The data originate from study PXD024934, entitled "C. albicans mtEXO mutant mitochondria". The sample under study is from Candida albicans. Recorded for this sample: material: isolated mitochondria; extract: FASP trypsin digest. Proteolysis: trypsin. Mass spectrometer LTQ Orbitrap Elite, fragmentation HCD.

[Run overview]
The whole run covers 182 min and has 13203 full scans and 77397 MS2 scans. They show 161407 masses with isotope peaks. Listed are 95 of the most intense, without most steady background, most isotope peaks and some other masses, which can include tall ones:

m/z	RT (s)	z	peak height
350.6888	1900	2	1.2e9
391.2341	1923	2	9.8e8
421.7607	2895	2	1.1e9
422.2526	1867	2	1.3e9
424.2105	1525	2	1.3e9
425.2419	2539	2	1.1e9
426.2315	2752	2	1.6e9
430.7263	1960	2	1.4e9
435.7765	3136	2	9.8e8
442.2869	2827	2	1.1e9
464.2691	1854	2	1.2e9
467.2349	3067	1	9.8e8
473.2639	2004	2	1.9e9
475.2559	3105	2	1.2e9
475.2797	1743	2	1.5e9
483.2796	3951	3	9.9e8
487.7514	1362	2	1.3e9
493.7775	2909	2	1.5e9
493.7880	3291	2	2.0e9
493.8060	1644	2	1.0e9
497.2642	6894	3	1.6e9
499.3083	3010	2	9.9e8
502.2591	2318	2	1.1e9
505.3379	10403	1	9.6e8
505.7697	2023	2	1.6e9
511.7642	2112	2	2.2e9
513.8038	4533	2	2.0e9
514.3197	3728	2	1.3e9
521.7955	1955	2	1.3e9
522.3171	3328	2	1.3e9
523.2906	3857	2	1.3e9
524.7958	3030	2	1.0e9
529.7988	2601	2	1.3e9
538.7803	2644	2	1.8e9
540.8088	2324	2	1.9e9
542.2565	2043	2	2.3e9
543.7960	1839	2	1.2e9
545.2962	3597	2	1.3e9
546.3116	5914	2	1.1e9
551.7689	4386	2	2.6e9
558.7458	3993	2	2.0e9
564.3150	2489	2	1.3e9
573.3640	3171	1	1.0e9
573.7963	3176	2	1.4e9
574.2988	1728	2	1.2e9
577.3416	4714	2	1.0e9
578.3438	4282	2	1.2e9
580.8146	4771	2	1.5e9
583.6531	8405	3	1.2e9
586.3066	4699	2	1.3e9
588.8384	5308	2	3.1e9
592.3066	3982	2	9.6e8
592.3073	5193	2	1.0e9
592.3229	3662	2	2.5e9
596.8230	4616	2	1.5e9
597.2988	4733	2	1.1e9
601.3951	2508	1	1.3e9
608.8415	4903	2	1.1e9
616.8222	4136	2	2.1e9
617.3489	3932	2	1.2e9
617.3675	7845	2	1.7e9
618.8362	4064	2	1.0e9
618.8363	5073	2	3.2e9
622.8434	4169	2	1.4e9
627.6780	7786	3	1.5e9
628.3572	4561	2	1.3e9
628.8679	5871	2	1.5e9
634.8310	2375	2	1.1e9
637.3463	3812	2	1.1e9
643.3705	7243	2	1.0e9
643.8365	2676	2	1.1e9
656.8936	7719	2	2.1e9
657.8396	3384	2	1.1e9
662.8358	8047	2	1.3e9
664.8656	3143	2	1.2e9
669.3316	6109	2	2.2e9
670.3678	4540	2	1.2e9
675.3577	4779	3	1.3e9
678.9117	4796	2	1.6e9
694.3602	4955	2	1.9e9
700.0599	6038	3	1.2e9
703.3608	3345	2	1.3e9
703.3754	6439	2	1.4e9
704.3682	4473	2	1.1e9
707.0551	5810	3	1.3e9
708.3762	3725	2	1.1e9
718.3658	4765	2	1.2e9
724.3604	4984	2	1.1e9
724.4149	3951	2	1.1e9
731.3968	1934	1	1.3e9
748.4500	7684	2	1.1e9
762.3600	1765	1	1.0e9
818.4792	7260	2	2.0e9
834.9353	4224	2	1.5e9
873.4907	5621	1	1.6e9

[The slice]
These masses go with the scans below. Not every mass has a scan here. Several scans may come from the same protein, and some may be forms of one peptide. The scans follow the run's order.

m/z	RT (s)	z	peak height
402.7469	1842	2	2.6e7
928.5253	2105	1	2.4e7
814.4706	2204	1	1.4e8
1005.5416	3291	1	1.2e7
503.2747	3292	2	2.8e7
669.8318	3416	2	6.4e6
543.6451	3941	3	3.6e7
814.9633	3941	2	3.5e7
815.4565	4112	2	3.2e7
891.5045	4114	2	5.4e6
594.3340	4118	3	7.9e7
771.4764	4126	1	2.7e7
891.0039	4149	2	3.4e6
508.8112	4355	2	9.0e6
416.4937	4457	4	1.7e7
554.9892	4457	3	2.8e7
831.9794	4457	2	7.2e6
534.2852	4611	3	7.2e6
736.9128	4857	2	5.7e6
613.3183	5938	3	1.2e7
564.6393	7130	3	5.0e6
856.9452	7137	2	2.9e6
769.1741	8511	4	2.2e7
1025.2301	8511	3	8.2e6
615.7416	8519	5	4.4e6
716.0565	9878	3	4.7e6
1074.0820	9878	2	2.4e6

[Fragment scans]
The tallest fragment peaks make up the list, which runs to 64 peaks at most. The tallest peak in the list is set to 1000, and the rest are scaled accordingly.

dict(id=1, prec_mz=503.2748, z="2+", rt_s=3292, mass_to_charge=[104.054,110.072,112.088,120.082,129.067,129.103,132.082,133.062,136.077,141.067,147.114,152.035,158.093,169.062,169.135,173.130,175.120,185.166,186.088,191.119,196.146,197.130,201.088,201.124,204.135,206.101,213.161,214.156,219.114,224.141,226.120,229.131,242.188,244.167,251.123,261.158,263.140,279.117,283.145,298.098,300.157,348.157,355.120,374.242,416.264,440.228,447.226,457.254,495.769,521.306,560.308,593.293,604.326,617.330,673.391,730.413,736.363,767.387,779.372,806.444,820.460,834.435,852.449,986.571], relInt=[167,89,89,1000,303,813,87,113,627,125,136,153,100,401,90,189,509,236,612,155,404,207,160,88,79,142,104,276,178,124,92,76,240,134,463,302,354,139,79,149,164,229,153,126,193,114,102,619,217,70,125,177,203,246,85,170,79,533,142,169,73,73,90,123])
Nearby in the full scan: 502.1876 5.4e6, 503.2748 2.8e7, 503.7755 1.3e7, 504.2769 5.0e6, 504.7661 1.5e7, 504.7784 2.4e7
Proposed peptides:
1. GQFAEVLKN: 99%
Peak labels: immonium F = 120.082, b2 = 186.088, b2-17 = 169.062, y2 = 261.158, int. FAE = 348.157, int. AEV = 300.157, y3 = 374.242, y1 = 133.062, int. FAEV = 447.226, a2 = 158.093, y6 = 673.391, y7 = 820.460

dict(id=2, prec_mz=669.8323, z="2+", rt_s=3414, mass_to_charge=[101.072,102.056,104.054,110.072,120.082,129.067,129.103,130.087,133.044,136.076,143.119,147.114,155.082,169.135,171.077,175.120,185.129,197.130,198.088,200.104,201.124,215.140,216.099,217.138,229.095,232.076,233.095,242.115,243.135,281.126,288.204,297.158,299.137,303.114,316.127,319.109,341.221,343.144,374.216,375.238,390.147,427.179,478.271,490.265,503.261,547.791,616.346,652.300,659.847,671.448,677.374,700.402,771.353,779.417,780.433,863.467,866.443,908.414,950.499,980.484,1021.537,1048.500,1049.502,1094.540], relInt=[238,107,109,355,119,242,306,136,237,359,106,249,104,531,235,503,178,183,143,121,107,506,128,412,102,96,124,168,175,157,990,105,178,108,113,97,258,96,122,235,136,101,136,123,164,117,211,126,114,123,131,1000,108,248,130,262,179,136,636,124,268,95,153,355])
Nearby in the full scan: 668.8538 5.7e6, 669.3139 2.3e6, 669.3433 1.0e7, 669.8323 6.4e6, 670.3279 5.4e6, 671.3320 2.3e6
Proposed peptides:
1. LMNNSYLEQAR: 99%
Peak labels: y1 = 175.120, a2 = 217.138, immonium Y = 136.076, y9 = 1094.540, y6 = 779.417, immonium Q = 101.072, y5 = 616.346, y7 = 866.443, y4 = 503.261, y8 = 980.484, y3 = 374.216, immonium M = 104.054, immonium E = 102.056

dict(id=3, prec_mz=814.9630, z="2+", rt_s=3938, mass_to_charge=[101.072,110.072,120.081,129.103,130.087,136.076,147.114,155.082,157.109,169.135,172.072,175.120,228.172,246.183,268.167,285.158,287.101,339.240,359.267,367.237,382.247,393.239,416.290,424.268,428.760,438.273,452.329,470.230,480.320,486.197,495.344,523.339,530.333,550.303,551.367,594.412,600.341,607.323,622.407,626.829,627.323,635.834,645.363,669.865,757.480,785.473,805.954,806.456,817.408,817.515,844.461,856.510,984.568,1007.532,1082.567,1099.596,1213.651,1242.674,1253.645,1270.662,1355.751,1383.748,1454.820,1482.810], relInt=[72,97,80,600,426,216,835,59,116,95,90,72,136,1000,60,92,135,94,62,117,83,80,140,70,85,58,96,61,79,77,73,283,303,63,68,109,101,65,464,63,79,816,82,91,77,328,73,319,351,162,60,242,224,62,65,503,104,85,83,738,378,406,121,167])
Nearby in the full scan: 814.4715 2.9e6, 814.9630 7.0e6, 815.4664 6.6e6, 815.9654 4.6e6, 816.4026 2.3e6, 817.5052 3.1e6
Proposed peptides:
1. RGPLVVYAQDNGIVK: 99%
Peak labels: y2 = 246.183, y1 = 147.114, b12(2+) = 635.834, b12 = 1270.662, y1-18 = 129.103, b10 = 1099.596, b6 = 622.407, y1-17 = 130.087, b13 = 1383.748, a13 = 1355.751, b7 = 785.473, precursor-17(2+) = 806.456, y5 = 530.333, b5 = 523.339, b8 = 856.510, b9 = 984.568, immonium Y = 136.076, b14 = 1482.810, y4 = 416.290, y2-18 = 228.172, int. DNG = 287.101, y14-18 = 1454.820, int. GPLV = 367.237, a6 = 594.412, b11 = 1213.651, int. NGI = 285.158, int. NG = 172.072, b8(2+) = 428.760, a12 = 1242.674, b12-17 = 1253.645, y6 = 645.363, b7(2+) = 393.239, b12-17(2+) = 627.323, a7 = 757.480, precursor-18(2+) = 805.954, a5 = 495.344, immonium Q = 101.072, b4 = 424.268, b10-17 = 1082.567, b11(2+) = 607.323, b10(2+) = 550.303, b12-18(2+) = 626.829, y3 = 359.267, y8 = 844.461, int. GPL = 268.167, int. GP = 155.082

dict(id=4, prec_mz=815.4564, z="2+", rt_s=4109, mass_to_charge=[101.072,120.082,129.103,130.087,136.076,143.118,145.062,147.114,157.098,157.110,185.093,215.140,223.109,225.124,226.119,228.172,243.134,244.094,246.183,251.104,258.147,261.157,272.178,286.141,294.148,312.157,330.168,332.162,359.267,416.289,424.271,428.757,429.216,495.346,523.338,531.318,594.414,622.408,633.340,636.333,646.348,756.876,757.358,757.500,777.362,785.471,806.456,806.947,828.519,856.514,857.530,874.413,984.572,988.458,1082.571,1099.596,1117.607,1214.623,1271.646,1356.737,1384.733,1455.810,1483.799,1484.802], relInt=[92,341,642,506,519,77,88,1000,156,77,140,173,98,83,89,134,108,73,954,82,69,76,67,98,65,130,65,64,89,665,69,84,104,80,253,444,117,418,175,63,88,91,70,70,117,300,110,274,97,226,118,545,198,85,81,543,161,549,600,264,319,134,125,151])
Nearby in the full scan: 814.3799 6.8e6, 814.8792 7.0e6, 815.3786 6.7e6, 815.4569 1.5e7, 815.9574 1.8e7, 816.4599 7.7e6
Relative to scan 3, this peptide measures about 0.99 Da heavier. Recurring here: that scan's b8, b8(2+), b9, b10, y1, y2, y3 and y4. Shifted by that mass: that scan's b11 to 1214.623, b12 to 1271.646, b13 to 1384.733, b14 to 1483.799, y5 to 531.318.
Proposed peptides:
1. RGPLVVYAQDN[Deamidated]GIVK: 99%
Peak labels: y1 = 147.114, y2 = 246.183, y4 = 416.289, y1-18 = 129.103, b12 = 1271.646, b11 = 1214.623, b10 = 1099.596, immonium Y = 136.076, y1-17 = 130.087, y5 = 531.318, b6 = 622.408, b13 = 1384.733, b7 = 785.471, precursor-17(2+) = 806.947, a13 = 1356.737, b5 = 523.338, b8 = 856.514, b9 = 984.572, b14+i = 1484.802, y2-18 = 228.172, a14 = 1455.810, b14 = 1483.799, a6 = 594.414, precursor-18(2+) = 806.456, int. N[Deamidated]GI = 286.141, a8 = 828.519, immonium Q = 101.072, y3 = 359.267, y6 = 646.348, b8(2+) = 428.757, b10-17 = 1082.571, a5 = 495.346, int. QD = 244.094, b4 = 424.271

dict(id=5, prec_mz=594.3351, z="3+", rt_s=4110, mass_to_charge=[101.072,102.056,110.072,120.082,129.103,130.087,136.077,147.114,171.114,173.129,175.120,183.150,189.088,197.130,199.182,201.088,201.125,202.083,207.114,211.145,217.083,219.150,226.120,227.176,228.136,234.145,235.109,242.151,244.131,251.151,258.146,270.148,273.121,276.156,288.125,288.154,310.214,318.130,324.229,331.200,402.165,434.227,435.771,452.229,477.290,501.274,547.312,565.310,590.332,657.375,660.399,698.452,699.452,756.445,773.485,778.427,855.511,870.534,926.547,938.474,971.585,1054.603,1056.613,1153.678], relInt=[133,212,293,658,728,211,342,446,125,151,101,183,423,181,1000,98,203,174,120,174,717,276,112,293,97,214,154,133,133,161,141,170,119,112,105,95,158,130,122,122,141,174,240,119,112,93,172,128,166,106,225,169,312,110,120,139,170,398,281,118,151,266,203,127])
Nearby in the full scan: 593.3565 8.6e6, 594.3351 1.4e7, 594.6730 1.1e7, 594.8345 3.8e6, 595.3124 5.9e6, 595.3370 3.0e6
Proposed peptides:
1. LINSAEVQAVVRPAGEK: 90%
Peak labels: a2 = 199.182, y1-18 = 129.103, y1 = 147.114, b2 = 227.176, y9 = 926.547, y10 = 1054.603, immonium E = 102.056, y1-17 = 130.087, y8 = 855.511, y2-18 = 258.146, int. NSAE = 402.165, immonium Q = 101.072, y11 = 1153.678, int. NSA = 273.121, y2 = 276.156, int. PAG = 226.120, y7 = 756.445, y6 = 657.375, y5 = 501.274

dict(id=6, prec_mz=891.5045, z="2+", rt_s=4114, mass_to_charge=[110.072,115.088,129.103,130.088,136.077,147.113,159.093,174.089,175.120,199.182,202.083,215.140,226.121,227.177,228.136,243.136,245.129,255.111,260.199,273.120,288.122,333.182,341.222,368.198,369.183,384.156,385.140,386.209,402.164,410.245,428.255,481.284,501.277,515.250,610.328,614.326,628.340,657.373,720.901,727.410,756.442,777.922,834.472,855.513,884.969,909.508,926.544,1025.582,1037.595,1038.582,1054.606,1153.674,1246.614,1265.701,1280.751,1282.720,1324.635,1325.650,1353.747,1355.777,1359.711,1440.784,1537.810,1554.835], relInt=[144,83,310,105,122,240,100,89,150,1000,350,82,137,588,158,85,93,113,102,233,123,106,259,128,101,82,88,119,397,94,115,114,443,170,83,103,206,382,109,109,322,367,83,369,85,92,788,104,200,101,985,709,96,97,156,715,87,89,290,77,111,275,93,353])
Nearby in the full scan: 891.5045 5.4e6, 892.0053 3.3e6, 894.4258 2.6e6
Proposed peptides:
1. LINSAEVQAVVRPAGEK at M+1: 99%
Peak labels: a2 = 199.182, y10 = 1054.606, y9 = 926.544, y12 = 1282.720, y11 = 1153.674, b2 = 227.177, y5 = 501.277, int. NSAE = 402.164, y6 = 657.373, y8 = 855.513, y15(2+) = 777.922, y15 = 1554.835, int. NS = 202.083, y7 = 756.442, y1-18 = 129.103, y13 = 1353.747, y14 = 1440.784, b3 = 341.222, y1 = 147.113, int. NSA = 273.120, b6 = 628.340, y10-17 = 1037.595, int. IN = 228.136, b12 = 1280.751, int. PAG = 226.121, int. SAE = 288.122, y4-18 = 386.209, b4 = 428.255, b5-18 = 481.284, int. NSA-18 = 255.111, y14(2+) = 720.901, b7 = 727.410, y3 = 333.182, y1-17 = 130.088, b10 = 1025.582, y12-17 = 1265.701, b4-18 = 410.245, y15-17 = 1537.810, y9-17 = 909.508, int. NS-28 = 174.089, b6-18 = 610.328, y16(2+) = 834.472

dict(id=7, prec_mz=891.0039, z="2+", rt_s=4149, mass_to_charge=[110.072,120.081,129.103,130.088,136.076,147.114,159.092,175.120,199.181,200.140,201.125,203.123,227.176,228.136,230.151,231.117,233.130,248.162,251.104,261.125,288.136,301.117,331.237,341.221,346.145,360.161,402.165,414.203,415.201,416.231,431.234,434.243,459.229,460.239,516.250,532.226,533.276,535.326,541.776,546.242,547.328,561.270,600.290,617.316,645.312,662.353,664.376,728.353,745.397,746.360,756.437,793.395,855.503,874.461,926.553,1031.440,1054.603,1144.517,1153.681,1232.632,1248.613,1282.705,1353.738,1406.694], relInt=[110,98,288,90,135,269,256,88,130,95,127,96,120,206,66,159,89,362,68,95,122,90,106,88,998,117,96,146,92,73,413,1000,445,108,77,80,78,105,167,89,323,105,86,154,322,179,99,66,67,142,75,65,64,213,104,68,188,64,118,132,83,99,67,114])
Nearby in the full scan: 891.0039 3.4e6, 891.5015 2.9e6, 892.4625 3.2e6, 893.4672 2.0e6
Same neutral mass as scan 5, in a different charge state. Recurring here: scan 5's b2, y1, y7, y8, y9, y10 and y11.
Proposed peptides:
1. LINSAEVQAVVRPAGEK: 90%
Peak labels: y1-18 = 129.103, y1 = 147.114, y10 = 1054.603, a2 = 199.181, b2 = 227.176, y11 = 1153.681, y9 = 926.553, y12 = 1282.705, y1-17 = 130.088, b3 = 341.221, y7 = 756.437, y13 = 1353.738, y8 = 855.503

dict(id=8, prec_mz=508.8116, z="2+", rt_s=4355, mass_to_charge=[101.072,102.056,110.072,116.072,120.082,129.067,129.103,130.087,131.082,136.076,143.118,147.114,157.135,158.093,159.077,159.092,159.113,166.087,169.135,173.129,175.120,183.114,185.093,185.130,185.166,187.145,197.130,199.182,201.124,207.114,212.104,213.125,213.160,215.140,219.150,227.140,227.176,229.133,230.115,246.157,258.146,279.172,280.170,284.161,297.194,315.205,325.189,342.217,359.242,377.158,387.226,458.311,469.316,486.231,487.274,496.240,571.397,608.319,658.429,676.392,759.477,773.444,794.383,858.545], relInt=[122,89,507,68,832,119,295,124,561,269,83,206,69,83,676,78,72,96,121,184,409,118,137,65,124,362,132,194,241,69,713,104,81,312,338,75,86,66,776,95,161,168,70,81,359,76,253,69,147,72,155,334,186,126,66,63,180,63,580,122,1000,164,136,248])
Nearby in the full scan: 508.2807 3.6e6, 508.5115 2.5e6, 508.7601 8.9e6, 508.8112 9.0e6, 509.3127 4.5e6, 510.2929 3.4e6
Proposed peptides:
1. SAVTSLVLAR: 99%
Peak labels: y7 = 759.477, b2 = 159.077, y6 = 658.429, a2 = 131.082, y1 = 175.120, y4 = 458.311, y8 = 858.545, y5 = 571.397, b3 = 258.146, y3 = 359.242, y2 = 246.157, y1-17 = 158.093, y3-17 = 342.217, y2-17 = 229.133

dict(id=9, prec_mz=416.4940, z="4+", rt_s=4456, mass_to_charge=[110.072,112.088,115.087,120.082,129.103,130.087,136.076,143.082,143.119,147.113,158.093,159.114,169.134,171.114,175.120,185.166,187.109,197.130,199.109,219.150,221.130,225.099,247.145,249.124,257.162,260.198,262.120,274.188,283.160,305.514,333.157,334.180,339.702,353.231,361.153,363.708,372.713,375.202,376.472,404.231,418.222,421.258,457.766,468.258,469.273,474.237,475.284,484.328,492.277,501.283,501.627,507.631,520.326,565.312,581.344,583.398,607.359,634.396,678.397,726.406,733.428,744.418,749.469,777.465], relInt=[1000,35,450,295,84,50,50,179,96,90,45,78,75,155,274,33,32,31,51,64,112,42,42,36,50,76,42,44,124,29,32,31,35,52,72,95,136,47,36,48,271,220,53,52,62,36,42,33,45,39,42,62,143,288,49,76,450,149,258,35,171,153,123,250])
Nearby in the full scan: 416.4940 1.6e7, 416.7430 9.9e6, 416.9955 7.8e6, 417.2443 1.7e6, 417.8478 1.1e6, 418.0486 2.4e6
Proposed peptides:
1. AAPVRPDLVHSVFVR: 99%
Peak labels: immonium H = 110.072, y5 = 607.359, a2 = 115.087, immonium F = 120.082, int. PVRPD = 565.312, y1 = 175.120, int. PVRPDL = 678.397, y3 = 421.258, b2 = 143.082, y6 = 744.418, y4 = 520.326, y6(2+) = 372.713, y6-18(2+) = 363.708, int. SV-28 = 159.114, int. PV-28 = 169.134, int. VF-28 = 219.150, y13(3+) = 507.631, int. PVR = 353.231, int. VRPD = 468.258, y2-17 = 257.162, y3-17 = 404.231, y1-17 = 158.093, y2 = 274.188, int. HS = 225.099, y12(3+) = 475.284, int. VF = 247.145, y6-18 = 726.406, immonium R-17 = 112.088, int. SV = 187.109, int. SVF = 334.180, int. PV = 197.130

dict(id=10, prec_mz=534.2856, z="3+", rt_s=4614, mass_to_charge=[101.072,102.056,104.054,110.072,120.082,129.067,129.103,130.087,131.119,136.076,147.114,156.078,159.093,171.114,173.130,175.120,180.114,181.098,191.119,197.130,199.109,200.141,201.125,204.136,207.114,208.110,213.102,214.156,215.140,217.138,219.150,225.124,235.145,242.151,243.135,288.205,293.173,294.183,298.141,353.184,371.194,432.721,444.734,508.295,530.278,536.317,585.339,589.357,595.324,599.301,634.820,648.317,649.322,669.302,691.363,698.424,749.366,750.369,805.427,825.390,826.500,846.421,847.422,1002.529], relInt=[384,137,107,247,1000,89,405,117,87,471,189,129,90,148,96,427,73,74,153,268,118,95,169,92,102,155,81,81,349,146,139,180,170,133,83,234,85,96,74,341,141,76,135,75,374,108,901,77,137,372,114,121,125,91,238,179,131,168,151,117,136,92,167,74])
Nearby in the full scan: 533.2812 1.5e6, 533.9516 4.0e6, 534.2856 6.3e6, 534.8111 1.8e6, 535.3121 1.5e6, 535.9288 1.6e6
Proposed peptides:
1. LQENIDDLKNELR at M+1: 65%
Peak labels: y1 = 175.120, immonium Q = 101.072, b3-18 = 353.184, y2 = 288.205, b2-17 = 225.124, b3 = 371.194, immonium E = 102.056, b2 = 242.151, b11-17(2+) = 648.317, a2 = 214.156, y8 = 1002.529

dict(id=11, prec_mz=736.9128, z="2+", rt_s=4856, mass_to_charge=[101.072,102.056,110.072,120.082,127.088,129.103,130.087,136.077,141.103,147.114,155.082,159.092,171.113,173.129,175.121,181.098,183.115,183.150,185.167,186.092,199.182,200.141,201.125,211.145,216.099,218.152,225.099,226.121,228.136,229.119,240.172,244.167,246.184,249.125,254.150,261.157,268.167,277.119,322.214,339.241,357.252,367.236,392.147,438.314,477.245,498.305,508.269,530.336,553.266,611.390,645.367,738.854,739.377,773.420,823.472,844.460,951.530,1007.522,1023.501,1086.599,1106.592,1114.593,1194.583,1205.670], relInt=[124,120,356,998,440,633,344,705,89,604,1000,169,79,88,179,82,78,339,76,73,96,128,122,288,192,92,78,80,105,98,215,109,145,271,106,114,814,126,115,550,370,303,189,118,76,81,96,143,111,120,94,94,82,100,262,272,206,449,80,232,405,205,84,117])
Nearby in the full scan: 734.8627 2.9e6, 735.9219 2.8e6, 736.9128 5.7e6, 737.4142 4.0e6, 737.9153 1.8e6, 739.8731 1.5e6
Against scan 3, the neutral mass is about 156.10 Da lighter. The peaks in common include that scan's y1, y2, y5, y6 and y8. Moved by the same mass: that scan's b4 to 268.167 (b3 here), b5 to 367.236 (b4 here).
Proposed peptides:
1. GPLVVYAQDNGIVK: 99%
Peak labels: b2 = 155.082, b3 = 268.167, immonium Y = 136.077, y1-18 = 129.103, y1 = 147.114, a4 = 339.241, y9 = 1007.522, a2 = 127.088, y10 = 1106.592, y1-17 = 130.087, int. PL-28 = 183.150, b4 = 367.236, int. PL = 211.145, y8 = 844.460, a3 = 240.172, y2 = 246.184, y5 = 530.336, immonium Q = 101.072, y11 = 1205.670, y7 = 773.420, y6 = 645.367, int. GI = 171.113

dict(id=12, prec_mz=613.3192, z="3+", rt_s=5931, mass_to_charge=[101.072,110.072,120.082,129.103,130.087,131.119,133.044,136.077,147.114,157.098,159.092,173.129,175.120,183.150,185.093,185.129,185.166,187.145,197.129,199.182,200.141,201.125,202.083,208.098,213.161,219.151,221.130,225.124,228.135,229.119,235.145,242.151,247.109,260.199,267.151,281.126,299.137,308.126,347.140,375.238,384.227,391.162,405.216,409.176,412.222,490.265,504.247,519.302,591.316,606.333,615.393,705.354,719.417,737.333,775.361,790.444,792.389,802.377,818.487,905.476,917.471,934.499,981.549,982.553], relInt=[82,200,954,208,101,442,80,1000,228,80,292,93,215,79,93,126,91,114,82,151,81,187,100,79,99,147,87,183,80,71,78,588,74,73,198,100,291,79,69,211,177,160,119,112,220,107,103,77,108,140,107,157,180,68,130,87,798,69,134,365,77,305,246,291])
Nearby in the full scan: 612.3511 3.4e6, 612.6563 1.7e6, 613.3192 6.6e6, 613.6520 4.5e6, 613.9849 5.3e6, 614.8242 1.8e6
Proposed peptides:
1. SGYTLPSNIISNTDVTR: 99%
Peak labels: immonium Y = 136.077, y7 = 792.389, y8 = 905.476, int. PSN = 299.137, int. LPSN = 412.222, y1 = 175.120, y3 = 375.238, b4-18 = 391.162, y6 = 705.354, y7-17 = 775.361, b4 = 409.176, y5 = 591.316, y4 = 490.265, b5-18 = 504.247, int. PSN-18 = 281.126, b3 = 308.126, b8-18 = 802.377

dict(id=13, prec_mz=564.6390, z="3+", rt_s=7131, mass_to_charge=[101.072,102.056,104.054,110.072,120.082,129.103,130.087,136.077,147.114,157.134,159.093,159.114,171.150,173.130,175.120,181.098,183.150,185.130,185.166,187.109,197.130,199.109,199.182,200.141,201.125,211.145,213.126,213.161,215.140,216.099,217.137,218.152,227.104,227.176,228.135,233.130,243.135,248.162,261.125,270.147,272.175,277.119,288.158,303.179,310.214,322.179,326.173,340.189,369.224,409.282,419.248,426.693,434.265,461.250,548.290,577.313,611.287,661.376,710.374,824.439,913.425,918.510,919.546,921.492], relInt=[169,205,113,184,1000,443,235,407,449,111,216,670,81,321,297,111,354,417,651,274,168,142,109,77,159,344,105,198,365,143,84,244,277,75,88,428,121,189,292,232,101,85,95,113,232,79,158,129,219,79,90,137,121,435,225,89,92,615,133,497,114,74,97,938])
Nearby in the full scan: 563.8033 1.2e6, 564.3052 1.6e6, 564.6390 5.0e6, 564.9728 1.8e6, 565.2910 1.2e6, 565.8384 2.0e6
Proposed peptides:
1. ELPLVVSNEFESVTK at M+1: 85%
Peak labels: immonium F = 120.082, y1 = 147.114, y1-18 = 129.103, a2 = 215.140, y1-17 = 130.087, a1 = 102.056, y2 = 248.162, y6 = 710.374, b3 = 340.189, b2 = 243.135, y4 = 434.265, b3-18 = 322.179

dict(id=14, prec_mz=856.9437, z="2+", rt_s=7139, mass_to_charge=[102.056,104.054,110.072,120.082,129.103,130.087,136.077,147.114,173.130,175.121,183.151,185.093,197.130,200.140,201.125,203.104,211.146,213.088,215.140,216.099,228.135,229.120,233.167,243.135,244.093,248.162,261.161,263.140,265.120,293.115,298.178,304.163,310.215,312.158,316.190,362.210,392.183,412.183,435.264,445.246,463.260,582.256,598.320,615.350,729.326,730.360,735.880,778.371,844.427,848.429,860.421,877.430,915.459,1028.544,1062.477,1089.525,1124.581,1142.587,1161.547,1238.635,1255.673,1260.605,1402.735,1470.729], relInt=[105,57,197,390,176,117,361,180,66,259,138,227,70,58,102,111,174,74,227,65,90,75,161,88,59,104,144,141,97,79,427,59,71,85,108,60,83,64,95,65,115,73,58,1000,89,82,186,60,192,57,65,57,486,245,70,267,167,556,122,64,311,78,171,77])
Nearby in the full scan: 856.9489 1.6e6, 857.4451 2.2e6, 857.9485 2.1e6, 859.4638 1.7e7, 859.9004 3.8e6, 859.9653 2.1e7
Proposed peptides:
1. ELPLVVSNEFESVTK with a sodium ion in place of a proton (+21.982 Da); the site is not settled: 40%
Peak labels: immonium F = 120.082, a2 = 215.140, y13(2+) = 735.880, y1 = 147.114, y1-18 = 129.103, y10 = 1161.547, y1-17 = 130.087, a1 = 102.056, y2 = 248.162, b4-18 = 435.264, b2 = 243.135, y11 = 1260.605, y9 = 1062.477, precursor-17(2+) = 848.429

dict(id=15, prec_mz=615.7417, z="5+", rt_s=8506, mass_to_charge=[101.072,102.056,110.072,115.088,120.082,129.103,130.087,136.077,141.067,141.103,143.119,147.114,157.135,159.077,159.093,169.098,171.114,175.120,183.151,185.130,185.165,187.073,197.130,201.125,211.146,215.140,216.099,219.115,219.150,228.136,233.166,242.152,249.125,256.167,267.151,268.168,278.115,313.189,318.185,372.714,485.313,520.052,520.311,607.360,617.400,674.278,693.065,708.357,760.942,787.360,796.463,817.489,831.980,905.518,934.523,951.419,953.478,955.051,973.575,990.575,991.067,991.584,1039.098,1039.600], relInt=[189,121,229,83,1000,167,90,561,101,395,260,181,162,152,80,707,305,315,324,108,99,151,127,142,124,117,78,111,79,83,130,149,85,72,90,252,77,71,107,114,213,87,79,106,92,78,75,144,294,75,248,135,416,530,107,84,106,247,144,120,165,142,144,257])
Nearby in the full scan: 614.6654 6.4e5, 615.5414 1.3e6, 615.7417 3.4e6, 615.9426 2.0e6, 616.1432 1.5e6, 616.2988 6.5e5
Proposed peptides:
1. GEQGSSQLPLPAVFAAPVRPDLVHSVFVR at M+1: 90%
Peak labels: immonium F = 120.082, y16(2+) = 905.518, y15(2+) = 831.980, y1 = 175.120, y13(2+) = 760.942, y19(2+)+i = 1039.600, int. PAV = 268.168, y14(2+) = 796.463, y17(2+) = 955.051, immonium H = 110.072, immonium Q = 101.072, a2 = 159.077, b2 = 187.073, y19(2+) = 1039.098, immonium E = 102.056, y18(2+) = 990.575, y6(2+) = 372.714, int. AVF = 318.185, y5 = 607.360, b7 = 674.278, b8 = 787.360, y19(3+) = 693.065

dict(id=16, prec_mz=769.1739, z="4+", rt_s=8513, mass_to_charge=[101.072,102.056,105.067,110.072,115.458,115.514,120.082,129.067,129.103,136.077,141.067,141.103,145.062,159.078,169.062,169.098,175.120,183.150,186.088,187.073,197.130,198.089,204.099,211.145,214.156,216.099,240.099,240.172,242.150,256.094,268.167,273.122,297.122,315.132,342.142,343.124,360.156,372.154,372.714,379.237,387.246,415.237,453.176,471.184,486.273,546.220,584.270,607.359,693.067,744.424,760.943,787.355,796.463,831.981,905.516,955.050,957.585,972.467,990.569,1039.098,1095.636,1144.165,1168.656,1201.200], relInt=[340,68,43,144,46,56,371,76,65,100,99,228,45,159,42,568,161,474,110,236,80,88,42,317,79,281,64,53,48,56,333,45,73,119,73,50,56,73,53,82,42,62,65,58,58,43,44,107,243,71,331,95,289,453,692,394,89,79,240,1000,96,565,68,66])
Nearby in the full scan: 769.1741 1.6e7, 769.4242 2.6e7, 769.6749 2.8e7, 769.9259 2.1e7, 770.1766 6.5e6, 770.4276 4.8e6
Against scan 9, the neutral mass is about 1410.72 Da heavier. Shared peaks include scan 9's y1, y5, y6 and y6(2+).
Proposed peptides:
1. GEQGSSQLPLPAVFAAPVRPDLVHSVFVR: 99%
Peak labels: y19(2+) = 1039.098, y16(2+) = 905.516, int. PA = 169.098, y21(2+) = 1144.165, int. LP-28 = 183.150, y15(2+) = 831.981, y17(2+) = 955.050, immonium F = 120.082, immonium Q = 101.072, int. PAV = 268.167, y13(2+) = 760.943, int. LP = 211.145, y14(2+) = 796.463, int. SQ = 216.099, y19(3+) = 693.067, y18(2+) = 990.569, b2 = 187.073, int. PA-28 = 141.103, y1 = 175.120, a2 = 159.078, immonium H = 110.072, b3 = 315.132, int. QG = 186.088, y5 = 607.359, y20(2+) = 1095.636, int. SQ-18 = 198.089, int. PLPA = 379.237, int. PV = 197.130, int. QL-28 = 214.156, b3-18 = 297.122, b4 = 372.154, y6 = 744.424, immonium E = 102.056, y10 = 1168.656, int. PAVF = 415.237, int. PAVFA = 486.273, int. QGSS = 360.156, y6(2+) = 372.714, int. QL = 242.150, int. GS = 145.062, int. QGS = 273.122, b6 = 546.220, b2-18 = 169.062

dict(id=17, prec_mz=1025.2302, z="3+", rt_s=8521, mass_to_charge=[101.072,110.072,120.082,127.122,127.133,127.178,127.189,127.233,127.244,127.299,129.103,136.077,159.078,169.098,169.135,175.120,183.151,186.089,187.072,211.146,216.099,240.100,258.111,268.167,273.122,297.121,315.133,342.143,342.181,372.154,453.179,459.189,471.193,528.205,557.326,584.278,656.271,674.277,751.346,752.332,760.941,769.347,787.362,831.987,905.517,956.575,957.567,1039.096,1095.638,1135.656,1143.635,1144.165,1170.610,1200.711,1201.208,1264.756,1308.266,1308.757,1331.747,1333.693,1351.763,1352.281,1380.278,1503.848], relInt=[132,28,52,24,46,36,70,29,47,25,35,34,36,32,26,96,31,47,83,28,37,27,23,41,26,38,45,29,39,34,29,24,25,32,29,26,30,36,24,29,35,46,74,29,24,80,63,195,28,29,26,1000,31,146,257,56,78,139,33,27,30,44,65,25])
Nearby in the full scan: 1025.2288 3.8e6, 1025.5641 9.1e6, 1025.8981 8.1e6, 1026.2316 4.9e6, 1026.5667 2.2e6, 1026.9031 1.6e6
The same neutral mass as scan 16, at another charge and at about the same time. Shared peaks include scan 16's b4, y1, y13(2+), y15(2+), y16(2+), y19(2+), y20(2+) and y21(2+).
Proposed peptides:
1. GEQGSSQLPLPAVFAAPVRPDLVHSVFVR: 90%
Peak labels: y21(2+) = 1144.165, y22(2+)+i = 1201.208, y19(2+) = 1039.096, y22(2+) = 1200.711, y24(2+)+i = 1308.757, immonium Q = 101.072, y1 = 175.120, b2 = 187.072, y8 = 956.575, y24(2+) = 1308.266, b8 = 787.362, y26(2+) = 1380.278, immonium F = 120.082, int. QG = 186.089, b8-18 = 769.347, b3 = 315.133, int. PAV = 268.167, b3-18 = 297.121, int. SQ = 216.099, a2 = 159.078, b7 = 674.277, y13(2+) = 760.941, b4 = 372.154, b6-18 = 528.205, int. PA = 169.098, int. LP-28 = 183.151, y25(2+) = 1351.763, b7-18 = 656.271, y21-17(2+) = 1135.656, y15(2+) = 831.987, int. LP = 211.146, immonium H = 110.072, y20(2+) = 1095.638, int. EQ-18 = 240.100, int. QGS = 273.122, y13-17 = 1503.848, y16(2+) = 905.517, b5 = 459.189, int. EQ = 258.111

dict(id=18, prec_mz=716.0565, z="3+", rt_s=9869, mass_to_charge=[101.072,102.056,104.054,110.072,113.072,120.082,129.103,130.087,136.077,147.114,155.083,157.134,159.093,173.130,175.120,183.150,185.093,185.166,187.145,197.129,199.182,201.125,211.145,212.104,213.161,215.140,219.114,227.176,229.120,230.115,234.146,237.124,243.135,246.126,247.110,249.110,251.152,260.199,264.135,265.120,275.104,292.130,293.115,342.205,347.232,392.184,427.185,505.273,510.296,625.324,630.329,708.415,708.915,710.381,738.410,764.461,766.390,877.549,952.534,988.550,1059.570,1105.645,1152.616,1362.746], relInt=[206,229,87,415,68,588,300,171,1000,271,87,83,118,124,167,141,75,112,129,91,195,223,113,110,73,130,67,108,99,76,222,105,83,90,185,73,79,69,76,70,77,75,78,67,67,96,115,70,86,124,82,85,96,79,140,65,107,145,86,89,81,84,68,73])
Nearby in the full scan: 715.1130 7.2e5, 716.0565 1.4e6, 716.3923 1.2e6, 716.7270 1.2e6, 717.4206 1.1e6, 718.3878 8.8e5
Proposed peptides:
1. QYEIIHPIAETLIDYLSK: 99%
Peak labels: immonium Y = 136.077, immonium H = 110.072, y1-18 = 129.103, y1 = 147.114, immonium E = 102.056, y2 = 234.146, a1 = 101.072, y1-17 = 130.087, y6 = 738.410, y5 = 625.324, b6-18 = 766.390, int. IDY = 392.184, y8 = 952.534, y4 = 510.296, b5-17 = 630.329, precursor-17(3+) = 710.381, b2-17 = 275.104, a2 = 264.135, b2 = 292.130, y12 = 1362.746, y10 = 1152.616, y3 = 347.232, int. LID = 342.205

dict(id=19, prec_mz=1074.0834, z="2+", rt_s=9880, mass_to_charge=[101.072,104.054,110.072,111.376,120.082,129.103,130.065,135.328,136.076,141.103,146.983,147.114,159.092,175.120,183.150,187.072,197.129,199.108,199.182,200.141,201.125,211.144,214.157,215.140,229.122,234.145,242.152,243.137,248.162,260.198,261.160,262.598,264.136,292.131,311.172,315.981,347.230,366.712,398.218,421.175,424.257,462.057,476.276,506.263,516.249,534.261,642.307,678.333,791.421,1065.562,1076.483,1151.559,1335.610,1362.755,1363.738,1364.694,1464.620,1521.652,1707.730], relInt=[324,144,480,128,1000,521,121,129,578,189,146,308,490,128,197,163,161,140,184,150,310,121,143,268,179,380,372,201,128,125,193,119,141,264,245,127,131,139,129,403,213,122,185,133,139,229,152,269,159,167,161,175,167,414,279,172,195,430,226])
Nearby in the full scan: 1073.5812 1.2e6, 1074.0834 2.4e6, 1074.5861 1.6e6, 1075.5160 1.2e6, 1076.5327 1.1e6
Proposed peptides:
1. QYEIIHPIAETLIDYLSK at M+1: 90%
Peak labels: immonium Y = 136.076, y1-18 = 129.103, immonium H = 110.072, y12 = 1362.755, b3 = 421.175, y2 = 234.145, a1 = 101.072, y1 = 147.114, b2 = 292.131, b4 = 534.261, b9 = 1065.562, a2 = 264.136, b4-18 = 516.249, a4 = 506.263, y3 = 347.230

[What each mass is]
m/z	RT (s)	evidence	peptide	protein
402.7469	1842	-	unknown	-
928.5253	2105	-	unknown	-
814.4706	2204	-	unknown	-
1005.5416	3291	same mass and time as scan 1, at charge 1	GQFAEVLKN	RPL4B
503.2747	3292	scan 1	GQFAEVLKN	RPL4B
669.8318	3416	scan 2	LMNNSYLEQAR	PCI domain-containing protein (A0A1D8PJQ8)
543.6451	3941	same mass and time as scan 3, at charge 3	RGPLVVYAQDNGIVK	RPL4B
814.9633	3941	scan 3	RGPLVVYAQDNGIVK	RPL4B
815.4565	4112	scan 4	RGPLVVYAQDN[Deamidated]GIVK	RPL4B
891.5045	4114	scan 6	LINSAEVQAVVRPAGEK at M+1	RPL4B
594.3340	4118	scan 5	LINSAEVQAVVRPAGEK	RPL4B
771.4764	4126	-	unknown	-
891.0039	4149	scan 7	LINSAEVQAVVRPAGEK	RPL4B
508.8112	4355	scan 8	SAVTSLVLAR	RPL4B
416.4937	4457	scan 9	AAPVRPDLVHSVFVR	RPL4B
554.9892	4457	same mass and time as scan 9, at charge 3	AAPVRPDLVHSVFVR	RPL4B
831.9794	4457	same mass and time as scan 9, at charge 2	AAPVRPDLVHSVFVR	RPL4B
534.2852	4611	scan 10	LQENIDDLKNELR at M+1 (uncertain)	PCI domain-containing protein (A0A1D8PJQ8), if the peptide is right
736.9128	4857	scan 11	GPLVVYAQDNGIVK	RPL4B
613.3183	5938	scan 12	SGYTLPSNIISNTDVTR	RPL4B
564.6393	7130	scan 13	ELPLVVSNEFESVTK at M+1	RPL4B
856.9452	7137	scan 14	ELPLVVSNEFESVTK, carrying a sodium ion in place of a proton (+21.982 Da) at an undetermined site (only a guess)	RPL4B, if the peptide is right
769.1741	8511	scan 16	GEQGSSQLPLPAVFAAPVRPDLVHSVFVR	RPL4B
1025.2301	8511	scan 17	GEQGSSQLPLPAVFAAPVRPDLVHSVFVR	RPL4B
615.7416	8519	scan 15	GEQGSSQLPLPAVFAAPVRPDLVHSVFVR at M+1	RPL4B
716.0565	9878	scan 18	QYEIIHPIAETLIDYLSK	PCI domain-containing protein (A0A1D8PJQ8)
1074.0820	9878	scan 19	QYEIIHPIAETLIDYLSK at M+1	PCI domain-containing protein (A0A1D8PJQ8)

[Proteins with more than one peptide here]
- Scans 1, 3, 4, 5, 6, 7, 8, 9, 11, 12, 13, 15, 16 and 17: 9 peptides of Large ribosomal subunit protein uL4 (RPL4B, A0A1D8PFV1). These scans cover residues 14-42, 130-139, 148-162, 204-218, 273-306 and 355-363 of its 363 residues. Scan 14 may belong here too.
- Scans 2, 18 and 19: 2 peptides of PCI domain-containing protein (CAALFM_C303540WA, A0A1D8PJQ8). These scans cover residues 84-101 and 119-129 of its 543 residues. Scan 10 may belong here too.